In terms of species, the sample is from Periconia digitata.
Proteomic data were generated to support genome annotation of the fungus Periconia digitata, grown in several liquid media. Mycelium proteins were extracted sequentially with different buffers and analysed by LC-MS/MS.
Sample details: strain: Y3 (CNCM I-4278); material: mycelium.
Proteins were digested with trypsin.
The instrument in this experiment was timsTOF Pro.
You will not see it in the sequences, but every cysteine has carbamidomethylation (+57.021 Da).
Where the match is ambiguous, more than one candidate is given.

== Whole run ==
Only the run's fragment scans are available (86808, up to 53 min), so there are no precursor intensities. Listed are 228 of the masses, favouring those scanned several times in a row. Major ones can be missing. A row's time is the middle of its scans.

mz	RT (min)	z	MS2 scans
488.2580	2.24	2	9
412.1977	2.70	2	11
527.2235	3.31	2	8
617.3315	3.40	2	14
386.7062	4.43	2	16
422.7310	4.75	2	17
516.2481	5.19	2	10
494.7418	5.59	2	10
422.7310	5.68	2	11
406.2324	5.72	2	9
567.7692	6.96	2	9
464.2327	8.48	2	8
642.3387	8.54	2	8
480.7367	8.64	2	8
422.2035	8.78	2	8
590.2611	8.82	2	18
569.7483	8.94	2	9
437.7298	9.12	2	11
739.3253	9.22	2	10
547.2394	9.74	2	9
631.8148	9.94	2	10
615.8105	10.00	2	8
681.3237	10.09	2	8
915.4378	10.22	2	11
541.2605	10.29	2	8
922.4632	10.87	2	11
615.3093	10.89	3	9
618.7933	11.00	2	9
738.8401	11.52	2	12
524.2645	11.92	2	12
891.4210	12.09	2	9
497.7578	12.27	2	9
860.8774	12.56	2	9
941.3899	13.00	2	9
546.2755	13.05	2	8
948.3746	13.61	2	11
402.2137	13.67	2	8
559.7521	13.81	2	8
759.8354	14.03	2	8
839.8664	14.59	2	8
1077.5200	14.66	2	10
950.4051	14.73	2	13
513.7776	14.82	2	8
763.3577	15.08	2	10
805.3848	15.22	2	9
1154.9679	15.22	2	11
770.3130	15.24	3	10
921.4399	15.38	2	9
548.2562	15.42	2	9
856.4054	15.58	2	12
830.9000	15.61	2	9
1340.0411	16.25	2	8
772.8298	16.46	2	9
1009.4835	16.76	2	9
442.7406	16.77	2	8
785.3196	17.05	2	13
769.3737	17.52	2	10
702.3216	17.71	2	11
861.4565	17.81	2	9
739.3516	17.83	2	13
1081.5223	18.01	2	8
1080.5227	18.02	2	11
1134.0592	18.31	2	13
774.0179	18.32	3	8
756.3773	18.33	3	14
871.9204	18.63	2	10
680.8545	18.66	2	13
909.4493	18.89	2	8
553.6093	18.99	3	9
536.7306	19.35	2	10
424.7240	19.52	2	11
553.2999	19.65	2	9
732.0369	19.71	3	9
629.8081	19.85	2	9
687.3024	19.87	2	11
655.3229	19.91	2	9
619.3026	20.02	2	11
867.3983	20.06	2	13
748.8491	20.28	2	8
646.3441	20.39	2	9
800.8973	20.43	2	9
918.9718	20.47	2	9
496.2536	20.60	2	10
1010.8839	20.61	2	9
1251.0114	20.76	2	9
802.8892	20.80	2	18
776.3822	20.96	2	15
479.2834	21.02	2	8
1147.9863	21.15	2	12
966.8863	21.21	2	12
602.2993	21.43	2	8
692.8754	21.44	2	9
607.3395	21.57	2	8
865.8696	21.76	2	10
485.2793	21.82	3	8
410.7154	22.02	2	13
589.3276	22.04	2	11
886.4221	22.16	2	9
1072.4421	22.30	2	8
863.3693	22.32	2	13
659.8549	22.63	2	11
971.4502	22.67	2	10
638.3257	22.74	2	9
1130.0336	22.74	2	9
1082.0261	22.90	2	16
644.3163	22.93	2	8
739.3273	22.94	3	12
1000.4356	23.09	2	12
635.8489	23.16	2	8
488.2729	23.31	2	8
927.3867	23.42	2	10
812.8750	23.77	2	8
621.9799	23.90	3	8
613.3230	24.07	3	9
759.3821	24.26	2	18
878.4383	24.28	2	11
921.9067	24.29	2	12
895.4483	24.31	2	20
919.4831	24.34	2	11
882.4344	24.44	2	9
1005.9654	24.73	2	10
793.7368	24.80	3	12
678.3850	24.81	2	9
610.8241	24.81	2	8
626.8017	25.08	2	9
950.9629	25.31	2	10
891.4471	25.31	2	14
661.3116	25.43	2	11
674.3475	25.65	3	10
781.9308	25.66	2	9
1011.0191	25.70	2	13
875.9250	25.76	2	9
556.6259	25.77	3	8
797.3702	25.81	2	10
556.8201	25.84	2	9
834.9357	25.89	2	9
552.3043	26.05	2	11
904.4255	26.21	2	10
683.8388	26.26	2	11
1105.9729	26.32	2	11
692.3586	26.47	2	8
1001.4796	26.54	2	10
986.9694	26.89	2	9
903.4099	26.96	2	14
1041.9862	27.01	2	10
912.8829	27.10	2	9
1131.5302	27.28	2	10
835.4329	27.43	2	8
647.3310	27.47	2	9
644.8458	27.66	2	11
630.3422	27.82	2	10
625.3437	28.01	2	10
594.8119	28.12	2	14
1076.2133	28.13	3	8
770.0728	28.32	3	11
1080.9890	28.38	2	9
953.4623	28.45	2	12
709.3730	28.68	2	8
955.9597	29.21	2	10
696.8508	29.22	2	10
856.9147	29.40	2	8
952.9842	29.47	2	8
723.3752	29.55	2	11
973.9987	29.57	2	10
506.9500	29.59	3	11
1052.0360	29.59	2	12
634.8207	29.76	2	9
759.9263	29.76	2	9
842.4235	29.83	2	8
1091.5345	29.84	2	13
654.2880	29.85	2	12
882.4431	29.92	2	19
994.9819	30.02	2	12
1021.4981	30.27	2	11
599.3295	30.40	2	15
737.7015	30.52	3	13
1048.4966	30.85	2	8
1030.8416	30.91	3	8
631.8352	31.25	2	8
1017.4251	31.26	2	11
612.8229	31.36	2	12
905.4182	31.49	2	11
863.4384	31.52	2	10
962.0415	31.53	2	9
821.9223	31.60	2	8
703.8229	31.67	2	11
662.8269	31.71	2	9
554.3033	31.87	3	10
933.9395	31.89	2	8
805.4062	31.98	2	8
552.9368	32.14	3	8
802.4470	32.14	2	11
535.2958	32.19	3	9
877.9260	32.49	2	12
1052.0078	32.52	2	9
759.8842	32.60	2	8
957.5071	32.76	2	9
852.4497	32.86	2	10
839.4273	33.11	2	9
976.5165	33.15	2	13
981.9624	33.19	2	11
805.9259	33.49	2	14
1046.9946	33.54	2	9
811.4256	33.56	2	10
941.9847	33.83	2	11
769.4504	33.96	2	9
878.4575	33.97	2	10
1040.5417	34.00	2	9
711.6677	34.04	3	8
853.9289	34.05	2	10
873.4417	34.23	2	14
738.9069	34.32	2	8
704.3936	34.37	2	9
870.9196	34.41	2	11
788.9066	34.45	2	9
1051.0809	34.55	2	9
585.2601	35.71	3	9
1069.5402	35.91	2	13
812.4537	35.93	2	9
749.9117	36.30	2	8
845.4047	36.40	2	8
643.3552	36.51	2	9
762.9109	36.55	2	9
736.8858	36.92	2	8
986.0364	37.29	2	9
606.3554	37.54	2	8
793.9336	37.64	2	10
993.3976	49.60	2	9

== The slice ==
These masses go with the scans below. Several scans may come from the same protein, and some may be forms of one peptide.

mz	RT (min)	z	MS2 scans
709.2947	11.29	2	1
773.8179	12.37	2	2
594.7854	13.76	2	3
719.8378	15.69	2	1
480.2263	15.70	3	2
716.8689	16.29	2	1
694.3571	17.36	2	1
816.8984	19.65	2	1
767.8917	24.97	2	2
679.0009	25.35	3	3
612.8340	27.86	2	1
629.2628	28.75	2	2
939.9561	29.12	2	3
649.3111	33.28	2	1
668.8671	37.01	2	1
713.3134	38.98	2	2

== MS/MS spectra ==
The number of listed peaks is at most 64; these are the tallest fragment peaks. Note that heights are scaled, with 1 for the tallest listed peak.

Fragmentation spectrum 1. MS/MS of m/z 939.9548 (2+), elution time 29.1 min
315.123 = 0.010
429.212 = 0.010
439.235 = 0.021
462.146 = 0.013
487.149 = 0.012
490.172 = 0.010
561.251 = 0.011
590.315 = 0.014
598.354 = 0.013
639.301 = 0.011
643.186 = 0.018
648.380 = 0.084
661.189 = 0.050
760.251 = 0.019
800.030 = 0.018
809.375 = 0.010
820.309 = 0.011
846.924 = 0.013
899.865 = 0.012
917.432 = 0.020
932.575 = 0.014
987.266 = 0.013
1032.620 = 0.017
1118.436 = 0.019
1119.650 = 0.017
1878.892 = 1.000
Peptide: GEDDEDVSTGILPIKPGH, 0.90
Annotation:
| m/z | ion |
|---|---|
| 643.186 | b6-H2O |
| 648.380 | y6 |
| 661.189 | b6 |
| 760.251 | b7 |
| 846.924 | y16^2+ |
| 1032.620 | y10 |
| 1118.436 | b11 |
| 1119.650 | y11 |
| 1878.892 | prec |

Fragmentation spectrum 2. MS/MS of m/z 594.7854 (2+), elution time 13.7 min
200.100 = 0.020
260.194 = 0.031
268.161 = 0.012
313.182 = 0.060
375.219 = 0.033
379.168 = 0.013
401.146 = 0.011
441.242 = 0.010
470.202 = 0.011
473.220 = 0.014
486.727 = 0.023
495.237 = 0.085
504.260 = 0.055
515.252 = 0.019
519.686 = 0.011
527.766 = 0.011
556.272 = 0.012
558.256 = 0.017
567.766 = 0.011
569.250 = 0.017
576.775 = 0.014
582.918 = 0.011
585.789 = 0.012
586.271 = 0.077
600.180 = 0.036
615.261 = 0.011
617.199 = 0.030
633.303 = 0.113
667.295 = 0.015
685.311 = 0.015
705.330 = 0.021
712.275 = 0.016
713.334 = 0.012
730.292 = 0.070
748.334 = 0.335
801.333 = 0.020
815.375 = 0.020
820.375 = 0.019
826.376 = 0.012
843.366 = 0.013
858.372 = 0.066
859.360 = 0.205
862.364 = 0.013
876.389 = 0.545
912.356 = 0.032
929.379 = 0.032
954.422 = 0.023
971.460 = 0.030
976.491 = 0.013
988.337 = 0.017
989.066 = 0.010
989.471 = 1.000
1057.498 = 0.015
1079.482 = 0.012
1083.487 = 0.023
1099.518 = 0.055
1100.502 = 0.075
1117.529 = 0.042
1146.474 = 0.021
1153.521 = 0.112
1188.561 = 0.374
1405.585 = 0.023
Peptide: unknown

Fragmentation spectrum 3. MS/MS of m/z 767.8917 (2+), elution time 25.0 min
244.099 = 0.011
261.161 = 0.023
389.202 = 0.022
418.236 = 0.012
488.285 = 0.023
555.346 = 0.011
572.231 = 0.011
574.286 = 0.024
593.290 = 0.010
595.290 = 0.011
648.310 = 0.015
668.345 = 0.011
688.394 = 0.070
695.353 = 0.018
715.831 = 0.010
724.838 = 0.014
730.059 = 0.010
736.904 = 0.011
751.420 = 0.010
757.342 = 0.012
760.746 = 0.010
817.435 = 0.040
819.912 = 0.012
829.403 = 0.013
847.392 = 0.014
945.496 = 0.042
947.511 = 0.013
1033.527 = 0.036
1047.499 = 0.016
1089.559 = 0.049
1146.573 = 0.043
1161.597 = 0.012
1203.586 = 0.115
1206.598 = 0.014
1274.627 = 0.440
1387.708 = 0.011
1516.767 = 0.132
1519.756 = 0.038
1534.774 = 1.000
Peptide: FIAGGGSQESIIEAR, 0.99
Annotation:
| m/z | ion |
|---|---|
| 261.161 | b2 |
| 488.285 | y4 |
| 593.290 | y12-H2O^2+ |
| 688.394 | y6 |
| 817.435 | y7 |
| 847.392 | b9 |
| 945.496 | y8 |
| 1047.499 | b11 |
| 1089.559 | y10 |
| 1146.573 | y11 |
| 1203.586 | y12 |
| 1274.627 | y13 |
| 1387.708 | y14 |
| 1534.774 | prec |

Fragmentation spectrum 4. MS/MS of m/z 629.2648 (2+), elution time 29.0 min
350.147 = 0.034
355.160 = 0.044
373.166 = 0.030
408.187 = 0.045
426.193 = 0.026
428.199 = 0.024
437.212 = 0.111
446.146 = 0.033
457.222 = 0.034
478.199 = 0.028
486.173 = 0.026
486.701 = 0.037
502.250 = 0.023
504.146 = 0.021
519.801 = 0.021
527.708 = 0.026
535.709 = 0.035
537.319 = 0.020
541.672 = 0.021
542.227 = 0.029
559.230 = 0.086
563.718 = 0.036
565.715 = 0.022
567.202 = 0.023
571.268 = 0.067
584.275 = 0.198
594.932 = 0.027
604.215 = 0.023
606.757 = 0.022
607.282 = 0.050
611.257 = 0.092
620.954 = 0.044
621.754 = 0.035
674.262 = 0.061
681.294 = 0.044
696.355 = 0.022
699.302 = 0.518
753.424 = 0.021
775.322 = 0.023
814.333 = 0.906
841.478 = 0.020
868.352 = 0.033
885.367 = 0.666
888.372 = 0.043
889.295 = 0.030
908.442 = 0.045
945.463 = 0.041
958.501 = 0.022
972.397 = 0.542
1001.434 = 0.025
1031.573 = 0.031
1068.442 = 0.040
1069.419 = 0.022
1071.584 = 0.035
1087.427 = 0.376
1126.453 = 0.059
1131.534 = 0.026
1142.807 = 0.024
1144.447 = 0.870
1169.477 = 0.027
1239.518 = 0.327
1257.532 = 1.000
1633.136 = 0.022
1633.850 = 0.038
Peptide: LGDSADDFFDR, 0.99
Annotation:
| m/z | ion |
|---|---|
| 355.160 | b4-H2O |
| 373.166 | b4 |
| 426.193 | b5-H2O |
| 437.212 | y3 |
| 478.199 | y8-NH3^2+ |
| 486.701 | y8^2+ |
| 535.709 | y9-NH3^2+ |
| 559.230 | b6 |
| 563.718 | y10-H2O^2+ |
| 584.275 | y4 |
| 674.262 | b7 |
| 681.294 | y5-H2O |
| 699.302 | y5 |
| 814.333 | y6 |
| 868.352 | y7-NH3 |
| 885.367 | y7 |
| 972.397 | y8 |
| 1069.419 | y9-H2O |
| 1087.427 | y9 |
| 1126.453 | y10-H2O |
| 1144.447 | y10 |
| 1257.532 | prec |

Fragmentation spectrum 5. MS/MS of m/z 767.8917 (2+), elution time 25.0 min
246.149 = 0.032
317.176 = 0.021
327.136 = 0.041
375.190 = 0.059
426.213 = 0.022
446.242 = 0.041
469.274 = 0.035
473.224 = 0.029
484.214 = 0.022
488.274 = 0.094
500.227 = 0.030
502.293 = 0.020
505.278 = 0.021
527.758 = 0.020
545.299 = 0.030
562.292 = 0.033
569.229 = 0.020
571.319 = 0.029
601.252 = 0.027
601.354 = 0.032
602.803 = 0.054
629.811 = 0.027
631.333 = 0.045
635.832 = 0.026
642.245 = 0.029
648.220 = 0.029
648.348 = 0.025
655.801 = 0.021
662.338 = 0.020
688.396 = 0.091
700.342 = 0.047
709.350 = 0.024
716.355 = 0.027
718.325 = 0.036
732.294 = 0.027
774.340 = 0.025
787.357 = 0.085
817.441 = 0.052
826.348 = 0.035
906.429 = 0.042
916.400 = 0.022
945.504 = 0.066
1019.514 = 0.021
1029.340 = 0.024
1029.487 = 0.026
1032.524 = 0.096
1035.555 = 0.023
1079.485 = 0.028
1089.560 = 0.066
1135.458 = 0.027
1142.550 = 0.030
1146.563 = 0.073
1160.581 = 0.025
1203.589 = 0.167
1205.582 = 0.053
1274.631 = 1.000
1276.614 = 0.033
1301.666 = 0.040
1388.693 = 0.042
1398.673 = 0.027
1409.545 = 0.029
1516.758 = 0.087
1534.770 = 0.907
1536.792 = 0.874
Same precursor as scan 3 and at about the same time. Shared peaks include scan 3's y4, y6, y7, y8, y10, y11, y12 and y13.
Peptide: FIAGGGSQESIIEAR, 0.99
Annotation:
| m/z | ion |
|---|---|
| 446.242 | b5 |
| 488.274 | y4 |
| 688.396 | y6 |
| 700.342 | b8-H2O |
| 817.441 | y7 |
| 916.400 | b10-H2O |
| 945.504 | y8 |
| 1029.487 | b11-H2O |
| 1032.524 | y9 |
| 1089.560 | y10 |
| 1146.563 | y11 |
| 1160.581 | b12 |
| 1203.589 | y12 |
| 1274.631 | y13 |
| 1534.770 | prec |

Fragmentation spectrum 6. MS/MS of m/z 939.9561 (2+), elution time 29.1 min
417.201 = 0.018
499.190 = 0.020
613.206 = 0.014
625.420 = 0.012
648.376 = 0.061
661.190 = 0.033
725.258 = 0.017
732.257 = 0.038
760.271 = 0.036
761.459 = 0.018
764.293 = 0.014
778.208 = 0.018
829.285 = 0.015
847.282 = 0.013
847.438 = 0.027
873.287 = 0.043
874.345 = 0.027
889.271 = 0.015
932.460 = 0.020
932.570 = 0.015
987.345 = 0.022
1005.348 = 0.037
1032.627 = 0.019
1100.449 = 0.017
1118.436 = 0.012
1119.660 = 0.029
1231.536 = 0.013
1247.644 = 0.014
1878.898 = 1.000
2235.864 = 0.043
The same precursor as scan 1 and at about the same time. The peaks in common include scan 1's b6, b11, y6, y10 and y11.
Peptide: GEDDEDVSTGILPIKPGH, 0.90
Annotation:
| m/z | ion |
|---|---|
| 648.376 | y6 |
| 661.190 | b6 |
| 732.257 | a7 |
| 760.271 | b7 |
| 761.459 | y7 |
| 829.285 | b8-H2O |
| 847.282 | b8 |
| 987.345 | b10-H2O |
| 1005.348 | b10 |
| 1032.627 | y10 |
| 1100.449 | b11-H2O |
| 1118.436 | b11 |
| 1119.660 | y11 |
| 1231.536 | b12 |
| 1878.898 | prec |

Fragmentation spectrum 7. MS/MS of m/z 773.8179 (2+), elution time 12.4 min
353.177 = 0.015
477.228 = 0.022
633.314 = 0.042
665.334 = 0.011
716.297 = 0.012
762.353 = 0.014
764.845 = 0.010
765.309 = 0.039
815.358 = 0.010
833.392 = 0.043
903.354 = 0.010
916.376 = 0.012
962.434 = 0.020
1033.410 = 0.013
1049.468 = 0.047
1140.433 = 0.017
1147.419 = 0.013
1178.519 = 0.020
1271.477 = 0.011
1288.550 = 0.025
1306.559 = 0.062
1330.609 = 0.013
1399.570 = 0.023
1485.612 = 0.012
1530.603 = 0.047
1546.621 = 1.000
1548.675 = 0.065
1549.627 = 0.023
Peptide: TNALEDHEDDMKE, 0.85
Annotation:
| m/z | ion |
|---|---|
| 765.309 | prec-NH3^2+ |
| 903.354 | y7 |
| 1140.433 | b10 |
| 1147.419 | y9 |
| 1271.477 | b11 |
| 1399.570 | b12 |
| 1546.621 | prec |

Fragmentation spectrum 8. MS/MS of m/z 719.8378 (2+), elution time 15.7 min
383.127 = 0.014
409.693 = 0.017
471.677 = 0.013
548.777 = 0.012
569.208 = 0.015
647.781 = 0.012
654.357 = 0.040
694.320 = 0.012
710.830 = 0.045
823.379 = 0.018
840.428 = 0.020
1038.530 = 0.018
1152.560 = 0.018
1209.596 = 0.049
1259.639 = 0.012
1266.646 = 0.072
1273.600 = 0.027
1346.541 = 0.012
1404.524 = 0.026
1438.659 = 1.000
Peptide: GDGGGGPTWQHLEK, 0.90
Annotation:
| m/z | ion |
|---|---|
| 383.127 | b6-H2O |
| 654.357 | y5 |
| 710.830 | prec-H2O^2+ |
| 840.428 | y6 |
| 1038.530 | y8 |
| 1152.560 | y10 |
| 1209.596 | y11 |
| 1266.646 | y12 |
| 1438.659 | prec |

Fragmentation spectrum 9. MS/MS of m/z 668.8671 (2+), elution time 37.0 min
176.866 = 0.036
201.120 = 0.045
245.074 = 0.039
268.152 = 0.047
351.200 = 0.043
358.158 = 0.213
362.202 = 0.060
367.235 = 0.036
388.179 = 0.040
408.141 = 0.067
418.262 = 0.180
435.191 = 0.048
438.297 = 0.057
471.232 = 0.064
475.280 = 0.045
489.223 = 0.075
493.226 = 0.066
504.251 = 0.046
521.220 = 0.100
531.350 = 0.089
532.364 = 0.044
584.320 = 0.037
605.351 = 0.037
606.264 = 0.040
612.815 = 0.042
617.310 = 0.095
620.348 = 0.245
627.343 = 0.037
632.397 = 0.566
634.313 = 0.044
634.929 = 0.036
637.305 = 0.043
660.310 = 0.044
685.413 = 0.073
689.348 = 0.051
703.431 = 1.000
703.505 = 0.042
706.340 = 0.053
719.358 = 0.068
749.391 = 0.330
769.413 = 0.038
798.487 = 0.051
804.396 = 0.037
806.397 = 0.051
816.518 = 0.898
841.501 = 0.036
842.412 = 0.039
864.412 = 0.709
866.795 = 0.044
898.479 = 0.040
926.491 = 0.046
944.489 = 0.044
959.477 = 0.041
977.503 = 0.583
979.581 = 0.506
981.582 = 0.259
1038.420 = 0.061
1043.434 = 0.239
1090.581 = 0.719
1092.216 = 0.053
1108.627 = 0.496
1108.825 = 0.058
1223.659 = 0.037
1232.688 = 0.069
Peptide: DIEYLATLATVK, 0.99
Annotation:
| m/z | ion |
|---|---|
| 201.120 | a2 |
| 358.158 | b3 |
| 418.262 | y4 |
| 493.226 | a4 |
| 521.220 | b4 |
| 531.350 | y5 |
| 632.397 | y6 |
| 634.313 | b5 |
| 685.413 | y7-H2O |
| 703.431 | y7 |
| 806.397 | b7 |
| 816.518 | y8 |
| 979.581 | y9 |
| 1108.627 | y10 |
Likely interfering peptide: TFLLDEGLQFR, charge 2, m/z 669.85; its peaks: y5 620.348, b6 719.358, y6 749.391, y8 977.503, y9 1090.581

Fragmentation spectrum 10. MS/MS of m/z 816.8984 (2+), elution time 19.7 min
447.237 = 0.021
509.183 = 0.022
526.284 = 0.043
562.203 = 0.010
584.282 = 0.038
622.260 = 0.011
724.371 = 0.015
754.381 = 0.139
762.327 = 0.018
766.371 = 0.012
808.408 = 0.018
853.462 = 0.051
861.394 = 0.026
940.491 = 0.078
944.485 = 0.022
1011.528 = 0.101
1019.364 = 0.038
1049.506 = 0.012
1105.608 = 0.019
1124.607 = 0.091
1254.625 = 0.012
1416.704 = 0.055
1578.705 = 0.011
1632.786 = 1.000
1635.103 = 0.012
Peptide: TDYEIASVAVHSGQR, 0.99
Annotation:
| m/z | ion |
|---|---|
| 447.237 | y4 |
| 509.183 | b4 |
| 584.282 | y5 |
| 622.260 | b5 |
| 754.381 | y7 |
| 762.327 | b7-H2O |
| 766.371 | y14^2+ |
| 853.462 | y8 |
| 861.394 | b8-H2O |
| 940.491 | y9 |
| 1011.528 | y10 |
| 1049.506 | b10 |
| 1124.607 | y11 |
| 1416.704 | y13 |
| 1632.786 | prec |

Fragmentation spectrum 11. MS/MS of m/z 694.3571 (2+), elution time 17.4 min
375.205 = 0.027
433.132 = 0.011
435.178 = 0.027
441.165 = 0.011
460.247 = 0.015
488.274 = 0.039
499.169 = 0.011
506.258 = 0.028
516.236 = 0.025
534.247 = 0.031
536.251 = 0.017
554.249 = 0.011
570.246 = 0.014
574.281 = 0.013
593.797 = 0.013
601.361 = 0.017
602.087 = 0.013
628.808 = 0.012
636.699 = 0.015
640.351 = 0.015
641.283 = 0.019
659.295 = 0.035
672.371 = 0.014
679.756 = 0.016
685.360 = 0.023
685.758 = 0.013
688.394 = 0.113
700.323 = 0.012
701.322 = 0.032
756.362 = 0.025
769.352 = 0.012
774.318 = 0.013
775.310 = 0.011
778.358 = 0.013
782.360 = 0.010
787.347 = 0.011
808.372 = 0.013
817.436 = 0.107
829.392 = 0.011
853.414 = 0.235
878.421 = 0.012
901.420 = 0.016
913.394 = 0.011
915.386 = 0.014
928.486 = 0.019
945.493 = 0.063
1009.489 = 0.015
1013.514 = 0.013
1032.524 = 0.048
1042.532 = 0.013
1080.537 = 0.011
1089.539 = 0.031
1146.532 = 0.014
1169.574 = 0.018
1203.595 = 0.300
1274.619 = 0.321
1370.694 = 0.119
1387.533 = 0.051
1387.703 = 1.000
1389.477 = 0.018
Relative to scan 3, this peptide measures about 147.07 Da lighter. Recurring here: scan 3's y4, y6, y7, y8, y10, y12 and y13. Shifted by that mass: scan 3's b9 to 700.323 (b8 here).
Peptide: IAGGGSQESIIEAR, 0.99
Annotation:
| m/z | ion |
|---|---|
| 375.205 | y3 |
| 488.274 | y4 |
| 554.249 | b7-NH3 |
| 593.797 | y12-NH3^2+ |
| 601.361 | y5 |
| 628.808 | y13-H2O^2+ |
| 685.360 | prec-H2O^2+ |
| 688.394 | y6 |
| 700.323 | b8 |
| 769.352 | b9-H2O |
| 787.347 | b9 |
| 817.436 | y7 |
| 928.486 | y8-NH3 |
| 945.493 | y8 |
| 1013.514 | b11 |
| 1032.524 | y9 |
| 1089.539 | y10 |
| 1203.595 | y12 |
| 1274.619 | y13 |
| 1387.703 | prec |

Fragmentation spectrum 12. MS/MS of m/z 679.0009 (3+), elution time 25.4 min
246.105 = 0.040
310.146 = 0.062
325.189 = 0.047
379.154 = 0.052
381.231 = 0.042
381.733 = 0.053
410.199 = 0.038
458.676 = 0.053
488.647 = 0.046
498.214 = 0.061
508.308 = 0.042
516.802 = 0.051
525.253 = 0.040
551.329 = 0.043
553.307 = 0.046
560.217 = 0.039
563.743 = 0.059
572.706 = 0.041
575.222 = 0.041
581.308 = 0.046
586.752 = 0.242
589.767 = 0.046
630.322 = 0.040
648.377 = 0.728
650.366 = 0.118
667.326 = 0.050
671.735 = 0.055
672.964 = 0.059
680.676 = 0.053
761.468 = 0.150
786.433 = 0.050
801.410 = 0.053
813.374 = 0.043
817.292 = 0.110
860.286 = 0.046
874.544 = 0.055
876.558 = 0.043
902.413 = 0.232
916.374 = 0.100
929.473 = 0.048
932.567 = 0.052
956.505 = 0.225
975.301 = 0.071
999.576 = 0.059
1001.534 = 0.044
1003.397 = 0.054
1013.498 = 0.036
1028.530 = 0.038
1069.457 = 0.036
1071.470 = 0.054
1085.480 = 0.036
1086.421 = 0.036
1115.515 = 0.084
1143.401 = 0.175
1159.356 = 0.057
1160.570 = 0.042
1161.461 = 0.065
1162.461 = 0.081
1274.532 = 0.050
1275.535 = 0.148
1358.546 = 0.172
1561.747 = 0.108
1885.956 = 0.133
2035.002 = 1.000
Against scan 6, this peptide measures about 156.08 Da heavier. Shared peaks include that scan's y6 and y7. Moved by the same mass: scan 6's b6 to 817.292 (b7 here), b7 to 916.374 (b8 here), b11 to 1274.532 (b12 here).
Peptide: RGEDDEDVSTGILPIKPGH, 0.90
Annotation:
| m/z | ion |
|---|---|
| 246.105 | internal STG |
| 310.146 | y3 |
| 381.231 | y7^2+ |
| 508.308 | y10-NH3^2+ |
| 551.329 | y5 |
| 648.377 | y6 |
| 761.468 | y7 |
| 817.292 | b7 |
| 874.544 | y8 |
| 916.374 | b8 |
| 1003.397 | b9 |
| 1086.421 | b10-H2O |
| 1161.461 | b11 |
| 1162.461 | b11 isotope |
| 1274.532 | b12 |
| 2035.002 | prec |

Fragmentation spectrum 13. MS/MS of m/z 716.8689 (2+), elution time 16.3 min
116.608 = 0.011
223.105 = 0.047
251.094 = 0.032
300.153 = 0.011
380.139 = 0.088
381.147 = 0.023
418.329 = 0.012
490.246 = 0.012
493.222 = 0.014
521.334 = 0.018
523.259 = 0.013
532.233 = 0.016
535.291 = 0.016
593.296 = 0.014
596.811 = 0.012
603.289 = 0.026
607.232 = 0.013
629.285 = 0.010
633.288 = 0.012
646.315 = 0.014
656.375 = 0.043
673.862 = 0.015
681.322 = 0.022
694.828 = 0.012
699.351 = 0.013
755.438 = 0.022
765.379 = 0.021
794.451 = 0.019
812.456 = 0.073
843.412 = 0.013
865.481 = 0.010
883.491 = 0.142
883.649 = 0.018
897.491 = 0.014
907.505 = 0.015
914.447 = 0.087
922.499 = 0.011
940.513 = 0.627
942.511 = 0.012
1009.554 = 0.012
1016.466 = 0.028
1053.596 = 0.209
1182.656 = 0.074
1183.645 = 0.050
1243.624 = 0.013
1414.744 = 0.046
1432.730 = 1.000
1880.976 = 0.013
Peptide: SYEIGAGVHTGTIK, 0.99
Annotation:
| m/z | ion |
|---|---|
| 223.105 | a2 |
| 300.153 | internal EIG |
| 380.139 | b3 |
| 493.222 | b4 |
| 532.233 | b5-H2O |
| 603.289 | b6-H2O |
| 656.375 | y6 |
| 755.438 | y7 |
| 794.451 | y8-H2O |
| 812.456 | y8 |
| 865.481 | y9-H2O |
| 883.491 | y9 |
| 914.447 | b9 |
| 922.499 | y10-H2O |
| 940.513 | y10 |
| 1053.596 | y11 |
| 1182.656 | y12 |
| 1432.730 | prec |

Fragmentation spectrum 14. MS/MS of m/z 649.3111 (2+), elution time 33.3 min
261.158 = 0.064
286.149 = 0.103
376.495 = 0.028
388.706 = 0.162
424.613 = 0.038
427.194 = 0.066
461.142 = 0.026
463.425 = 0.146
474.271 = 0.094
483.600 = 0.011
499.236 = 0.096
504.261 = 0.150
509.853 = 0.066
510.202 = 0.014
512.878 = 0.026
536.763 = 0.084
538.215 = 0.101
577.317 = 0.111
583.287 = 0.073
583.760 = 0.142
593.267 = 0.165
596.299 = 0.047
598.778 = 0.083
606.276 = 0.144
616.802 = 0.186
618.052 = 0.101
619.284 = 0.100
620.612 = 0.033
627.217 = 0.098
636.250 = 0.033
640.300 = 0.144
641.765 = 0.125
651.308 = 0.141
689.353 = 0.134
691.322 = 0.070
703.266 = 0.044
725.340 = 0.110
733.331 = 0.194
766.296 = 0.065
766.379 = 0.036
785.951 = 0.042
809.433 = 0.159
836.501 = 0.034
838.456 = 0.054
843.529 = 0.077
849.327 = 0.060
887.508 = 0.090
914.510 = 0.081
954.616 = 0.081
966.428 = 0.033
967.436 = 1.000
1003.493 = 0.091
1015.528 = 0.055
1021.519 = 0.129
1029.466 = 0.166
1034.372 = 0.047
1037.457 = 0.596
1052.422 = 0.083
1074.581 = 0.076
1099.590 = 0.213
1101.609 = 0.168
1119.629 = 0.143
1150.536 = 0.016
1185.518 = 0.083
Peptide: none found

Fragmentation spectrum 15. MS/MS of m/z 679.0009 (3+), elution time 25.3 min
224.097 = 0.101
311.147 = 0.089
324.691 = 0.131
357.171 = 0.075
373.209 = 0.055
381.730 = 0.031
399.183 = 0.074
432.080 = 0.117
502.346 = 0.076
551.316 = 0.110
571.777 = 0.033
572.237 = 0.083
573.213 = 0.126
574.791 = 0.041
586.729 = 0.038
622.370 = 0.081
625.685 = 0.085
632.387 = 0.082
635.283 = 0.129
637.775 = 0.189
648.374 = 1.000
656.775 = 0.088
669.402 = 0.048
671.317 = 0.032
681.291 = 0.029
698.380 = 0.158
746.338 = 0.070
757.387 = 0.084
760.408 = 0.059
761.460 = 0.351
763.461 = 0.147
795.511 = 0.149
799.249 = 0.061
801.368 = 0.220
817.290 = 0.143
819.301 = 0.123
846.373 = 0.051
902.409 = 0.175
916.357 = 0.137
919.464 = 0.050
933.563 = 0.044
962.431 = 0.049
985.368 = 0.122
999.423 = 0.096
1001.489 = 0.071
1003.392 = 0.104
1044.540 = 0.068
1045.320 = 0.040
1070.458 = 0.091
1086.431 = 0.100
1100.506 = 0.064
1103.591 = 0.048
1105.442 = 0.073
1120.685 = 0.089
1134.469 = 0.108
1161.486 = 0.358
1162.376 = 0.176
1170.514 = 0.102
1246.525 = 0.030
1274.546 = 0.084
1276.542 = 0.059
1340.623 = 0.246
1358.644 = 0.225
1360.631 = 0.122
The same precursor as scan 12 and at about the same time. Recurring here: that scan's b7, b8, b9, b12, y6 and y7.
Peptide: RGEDDEDVSTGILPIKPGH, 0.90
Annotation:
| m/z | ion |
|---|---|
| 324.691 | y6^2+ |
| 551.316 | y11-H2O^2+ |
| 572.237 | b11-H2O^2+ |
| 573.213 | b5 |
| 637.775 | b12^2+ |
| 648.374 | y6 |
| 761.460 | y7 |
| 817.290 | b7 |
| 916.357 | b8 |
| 985.368 | b9-H2O |
| 1003.392 | b9 |
| 1086.431 | b10-H2O |
| 1274.546 | b12 |

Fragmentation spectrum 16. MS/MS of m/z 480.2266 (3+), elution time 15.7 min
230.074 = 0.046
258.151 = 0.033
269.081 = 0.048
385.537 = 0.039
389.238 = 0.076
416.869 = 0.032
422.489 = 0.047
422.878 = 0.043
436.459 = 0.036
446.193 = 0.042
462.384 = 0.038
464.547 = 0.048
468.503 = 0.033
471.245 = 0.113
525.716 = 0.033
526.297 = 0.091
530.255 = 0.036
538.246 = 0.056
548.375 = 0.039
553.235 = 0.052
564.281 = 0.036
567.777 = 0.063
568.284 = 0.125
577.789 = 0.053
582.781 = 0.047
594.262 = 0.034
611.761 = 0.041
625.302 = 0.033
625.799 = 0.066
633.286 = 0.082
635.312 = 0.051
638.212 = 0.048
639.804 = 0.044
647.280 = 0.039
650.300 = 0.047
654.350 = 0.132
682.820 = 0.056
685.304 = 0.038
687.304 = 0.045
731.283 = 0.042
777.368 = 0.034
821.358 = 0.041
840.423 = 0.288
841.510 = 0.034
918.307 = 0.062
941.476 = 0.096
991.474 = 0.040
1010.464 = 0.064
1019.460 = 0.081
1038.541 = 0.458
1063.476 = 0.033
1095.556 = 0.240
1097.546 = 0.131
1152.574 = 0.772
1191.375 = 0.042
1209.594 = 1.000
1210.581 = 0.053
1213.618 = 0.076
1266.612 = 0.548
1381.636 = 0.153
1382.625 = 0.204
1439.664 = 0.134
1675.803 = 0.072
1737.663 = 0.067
The same neutral mass as scan 8, in a different charge state and at about the same time. Recurring here: scan 8's y5, y6, y8, y10 and y11.
Peptide: GDGGGGPTWQHLEK, 0.99
Annotation:
| m/z | ion |
|---|---|
| 230.074 | b3 |
| 269.081 | b4-H2O |
| 389.238 | y3 |
| 422.878 | y12^3+ |
| 471.245 | y7^2+ |
| 525.716 | b11^2+ |
| 526.297 | y4 |
| 567.777 | y10-H2O^2+ |
| 568.284 | y10-NH3^2+ |
| 625.302 | y12-NH3^2+ |
| 650.300 | internal PTWQH |
| 654.350 | y5 |
| 682.820 | y13-NH3^2+ |
| 840.423 | y6 |
| 941.476 | y7 |
| 1038.541 | y8 |
| 1095.556 | y9 |
| 1152.574 | y10 |
| 1209.594 | y11 |
| 1266.612 | y12 |
| 1381.636 | y13 |

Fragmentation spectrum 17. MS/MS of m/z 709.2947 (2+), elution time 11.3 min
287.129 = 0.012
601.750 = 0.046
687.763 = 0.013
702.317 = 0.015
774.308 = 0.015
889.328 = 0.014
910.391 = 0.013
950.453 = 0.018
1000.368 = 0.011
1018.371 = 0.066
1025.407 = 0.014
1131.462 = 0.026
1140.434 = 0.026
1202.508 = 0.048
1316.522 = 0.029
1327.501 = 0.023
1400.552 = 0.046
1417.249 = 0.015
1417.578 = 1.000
Relative to scan 7, this peptide measures about 129.05 Da lighter. Recurring here: scan 7's b10. Moved by the same mass: scan 7's y7 to 774.308 (y6 here), y9 to 1018.371 (y8 here).
Peptide: TNALEDHEDDMK, 0.99
Annotation:
| m/z | ion |
|---|---|
| 287.129 | b3 |
| 601.750 | y10^2+ |
| 774.308 | y6 |
| 889.328 | y7 |
| 910.391 | b8 |
| 1000.368 | y8-H2O |
| 1018.371 | y8 |
| 1025.407 | b9 |
| 1131.462 | y9 |
| 1140.434 | b10 |
| 1202.508 | y10 |
| 1316.522 | y11 |
| 1417.578 | prec |

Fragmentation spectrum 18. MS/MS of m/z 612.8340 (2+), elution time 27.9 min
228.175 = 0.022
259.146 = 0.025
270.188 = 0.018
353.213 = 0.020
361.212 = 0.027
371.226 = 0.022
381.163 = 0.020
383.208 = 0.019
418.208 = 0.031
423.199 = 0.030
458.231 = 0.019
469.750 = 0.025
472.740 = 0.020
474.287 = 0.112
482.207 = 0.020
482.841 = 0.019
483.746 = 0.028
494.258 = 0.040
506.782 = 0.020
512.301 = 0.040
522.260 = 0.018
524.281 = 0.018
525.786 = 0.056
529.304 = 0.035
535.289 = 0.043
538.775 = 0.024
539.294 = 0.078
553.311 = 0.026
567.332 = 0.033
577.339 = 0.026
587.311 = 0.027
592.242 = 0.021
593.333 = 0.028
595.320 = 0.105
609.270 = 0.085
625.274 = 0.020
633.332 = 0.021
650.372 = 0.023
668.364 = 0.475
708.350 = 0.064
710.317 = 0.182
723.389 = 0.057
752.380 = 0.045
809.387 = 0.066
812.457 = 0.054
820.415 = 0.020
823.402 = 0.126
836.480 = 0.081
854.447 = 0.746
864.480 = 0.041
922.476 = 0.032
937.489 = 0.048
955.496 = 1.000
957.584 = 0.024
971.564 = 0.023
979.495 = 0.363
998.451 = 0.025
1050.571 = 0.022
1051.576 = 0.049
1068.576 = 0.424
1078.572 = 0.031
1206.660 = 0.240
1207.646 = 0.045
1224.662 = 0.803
Peptide: GVLTWGHLDVK, 0.99
Annotation:
| m/z | ion |
|---|---|
| 353.213 | b4-H2O |
| 361.212 | y3 |
| 371.226 | b4 |
| 381.163 | internal WGH |
| 423.199 | internal GHLD |
| 474.287 | y4 |
| 525.786 | y9-H2O^2+ |
| 539.294 | b5-H2O |
| 593.333 | y5-H2O |
| 650.372 | y6-H2O |
| 668.364 | y6 |
| 854.447 | y7 |
| 864.480 | b8 |
| 937.489 | y8-H2O |
| 955.496 | y8 |
| 979.495 | b9 |
| 1050.571 | y9-H2O |
| 1051.576 | y9-NH3 |
| 1068.576 | y9 |
| 1078.572 | b10 |
| 1224.662 | prec |

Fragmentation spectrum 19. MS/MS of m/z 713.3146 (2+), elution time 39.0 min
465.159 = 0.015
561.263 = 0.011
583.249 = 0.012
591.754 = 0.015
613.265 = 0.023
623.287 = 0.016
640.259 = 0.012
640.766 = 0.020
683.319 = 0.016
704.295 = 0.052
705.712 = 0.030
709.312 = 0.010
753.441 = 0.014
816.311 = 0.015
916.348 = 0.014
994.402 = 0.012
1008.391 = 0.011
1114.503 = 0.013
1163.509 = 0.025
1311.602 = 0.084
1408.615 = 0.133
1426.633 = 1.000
Peptide: no reliable match

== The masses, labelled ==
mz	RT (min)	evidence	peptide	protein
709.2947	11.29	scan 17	TNALEDHEDDMK	Alpha-mannosidase (A0A9W4UB66)
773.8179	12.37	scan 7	TNALEDHEDDMKE	Alpha-mannosidase (A0A9W4UB66)
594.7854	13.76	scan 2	unknown	-
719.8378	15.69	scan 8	GDGGGGPTWQHLEK	Alpha-mannosidase (A0A9W4UB66)
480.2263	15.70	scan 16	GDGGGGPTWQHLEK	Alpha-mannosidase (A0A9W4UB66)
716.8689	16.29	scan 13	SYEIGAGVHTGTIK	Serine-threonine kinase receptor-associated protein (A0A9W4URG6)
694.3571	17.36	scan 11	IAGGGSQESIIEAR	Alpha-mannosidase (A0A9W4UB66)
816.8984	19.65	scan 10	TDYEIASVAVHSGQR	Serine-threonine kinase receptor-associated protein (A0A9W4URG6)
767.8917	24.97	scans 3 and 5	FIAGGGSQESIIEAR	Alpha-mannosidase (A0A9W4UB66)
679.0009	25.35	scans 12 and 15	RGEDDEDVSTGILPIKPGH	Alpha-mannosidase (A0A9W4UB66)
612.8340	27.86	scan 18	GVLTWGHLDVK	Alpha-mannosidase (A0A9W4UB66)
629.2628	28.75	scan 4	LGDSADDFFDR	Alpha-mannosidase (A0A9W4UB66)
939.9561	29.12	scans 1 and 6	GEDDEDVSTGILPIKPGH	Alpha-mannosidase (A0A9W4UB66)
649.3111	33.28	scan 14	unknown	-
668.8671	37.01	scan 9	DIEYLATLATVK	Alpha-mannosidase (A0A9W4UB66)
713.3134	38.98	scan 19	unknown	-

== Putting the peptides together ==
- Scans 1, 3, 4, 5, 6, 7, 8, 9, 11, 12, 15, 16, 17 and 18: 10 peptides of Alpha-mannosidase (PDIGIT_LOCUS5178, A0A9W4UB66). These scans cover residues 250-264, 497-510, 529-539, 585-596, 1014-1032, 1048-1058 and 1063-1075 of its 1103 residues.
- Scans 10 and 13: 2 peptides of Serine-threonine kinase receptor-associated protein (PDIGIT_LOCUS13919, A0A9W4URG6). These scans cover residues 149-162 and 241-255 of its 325 residues.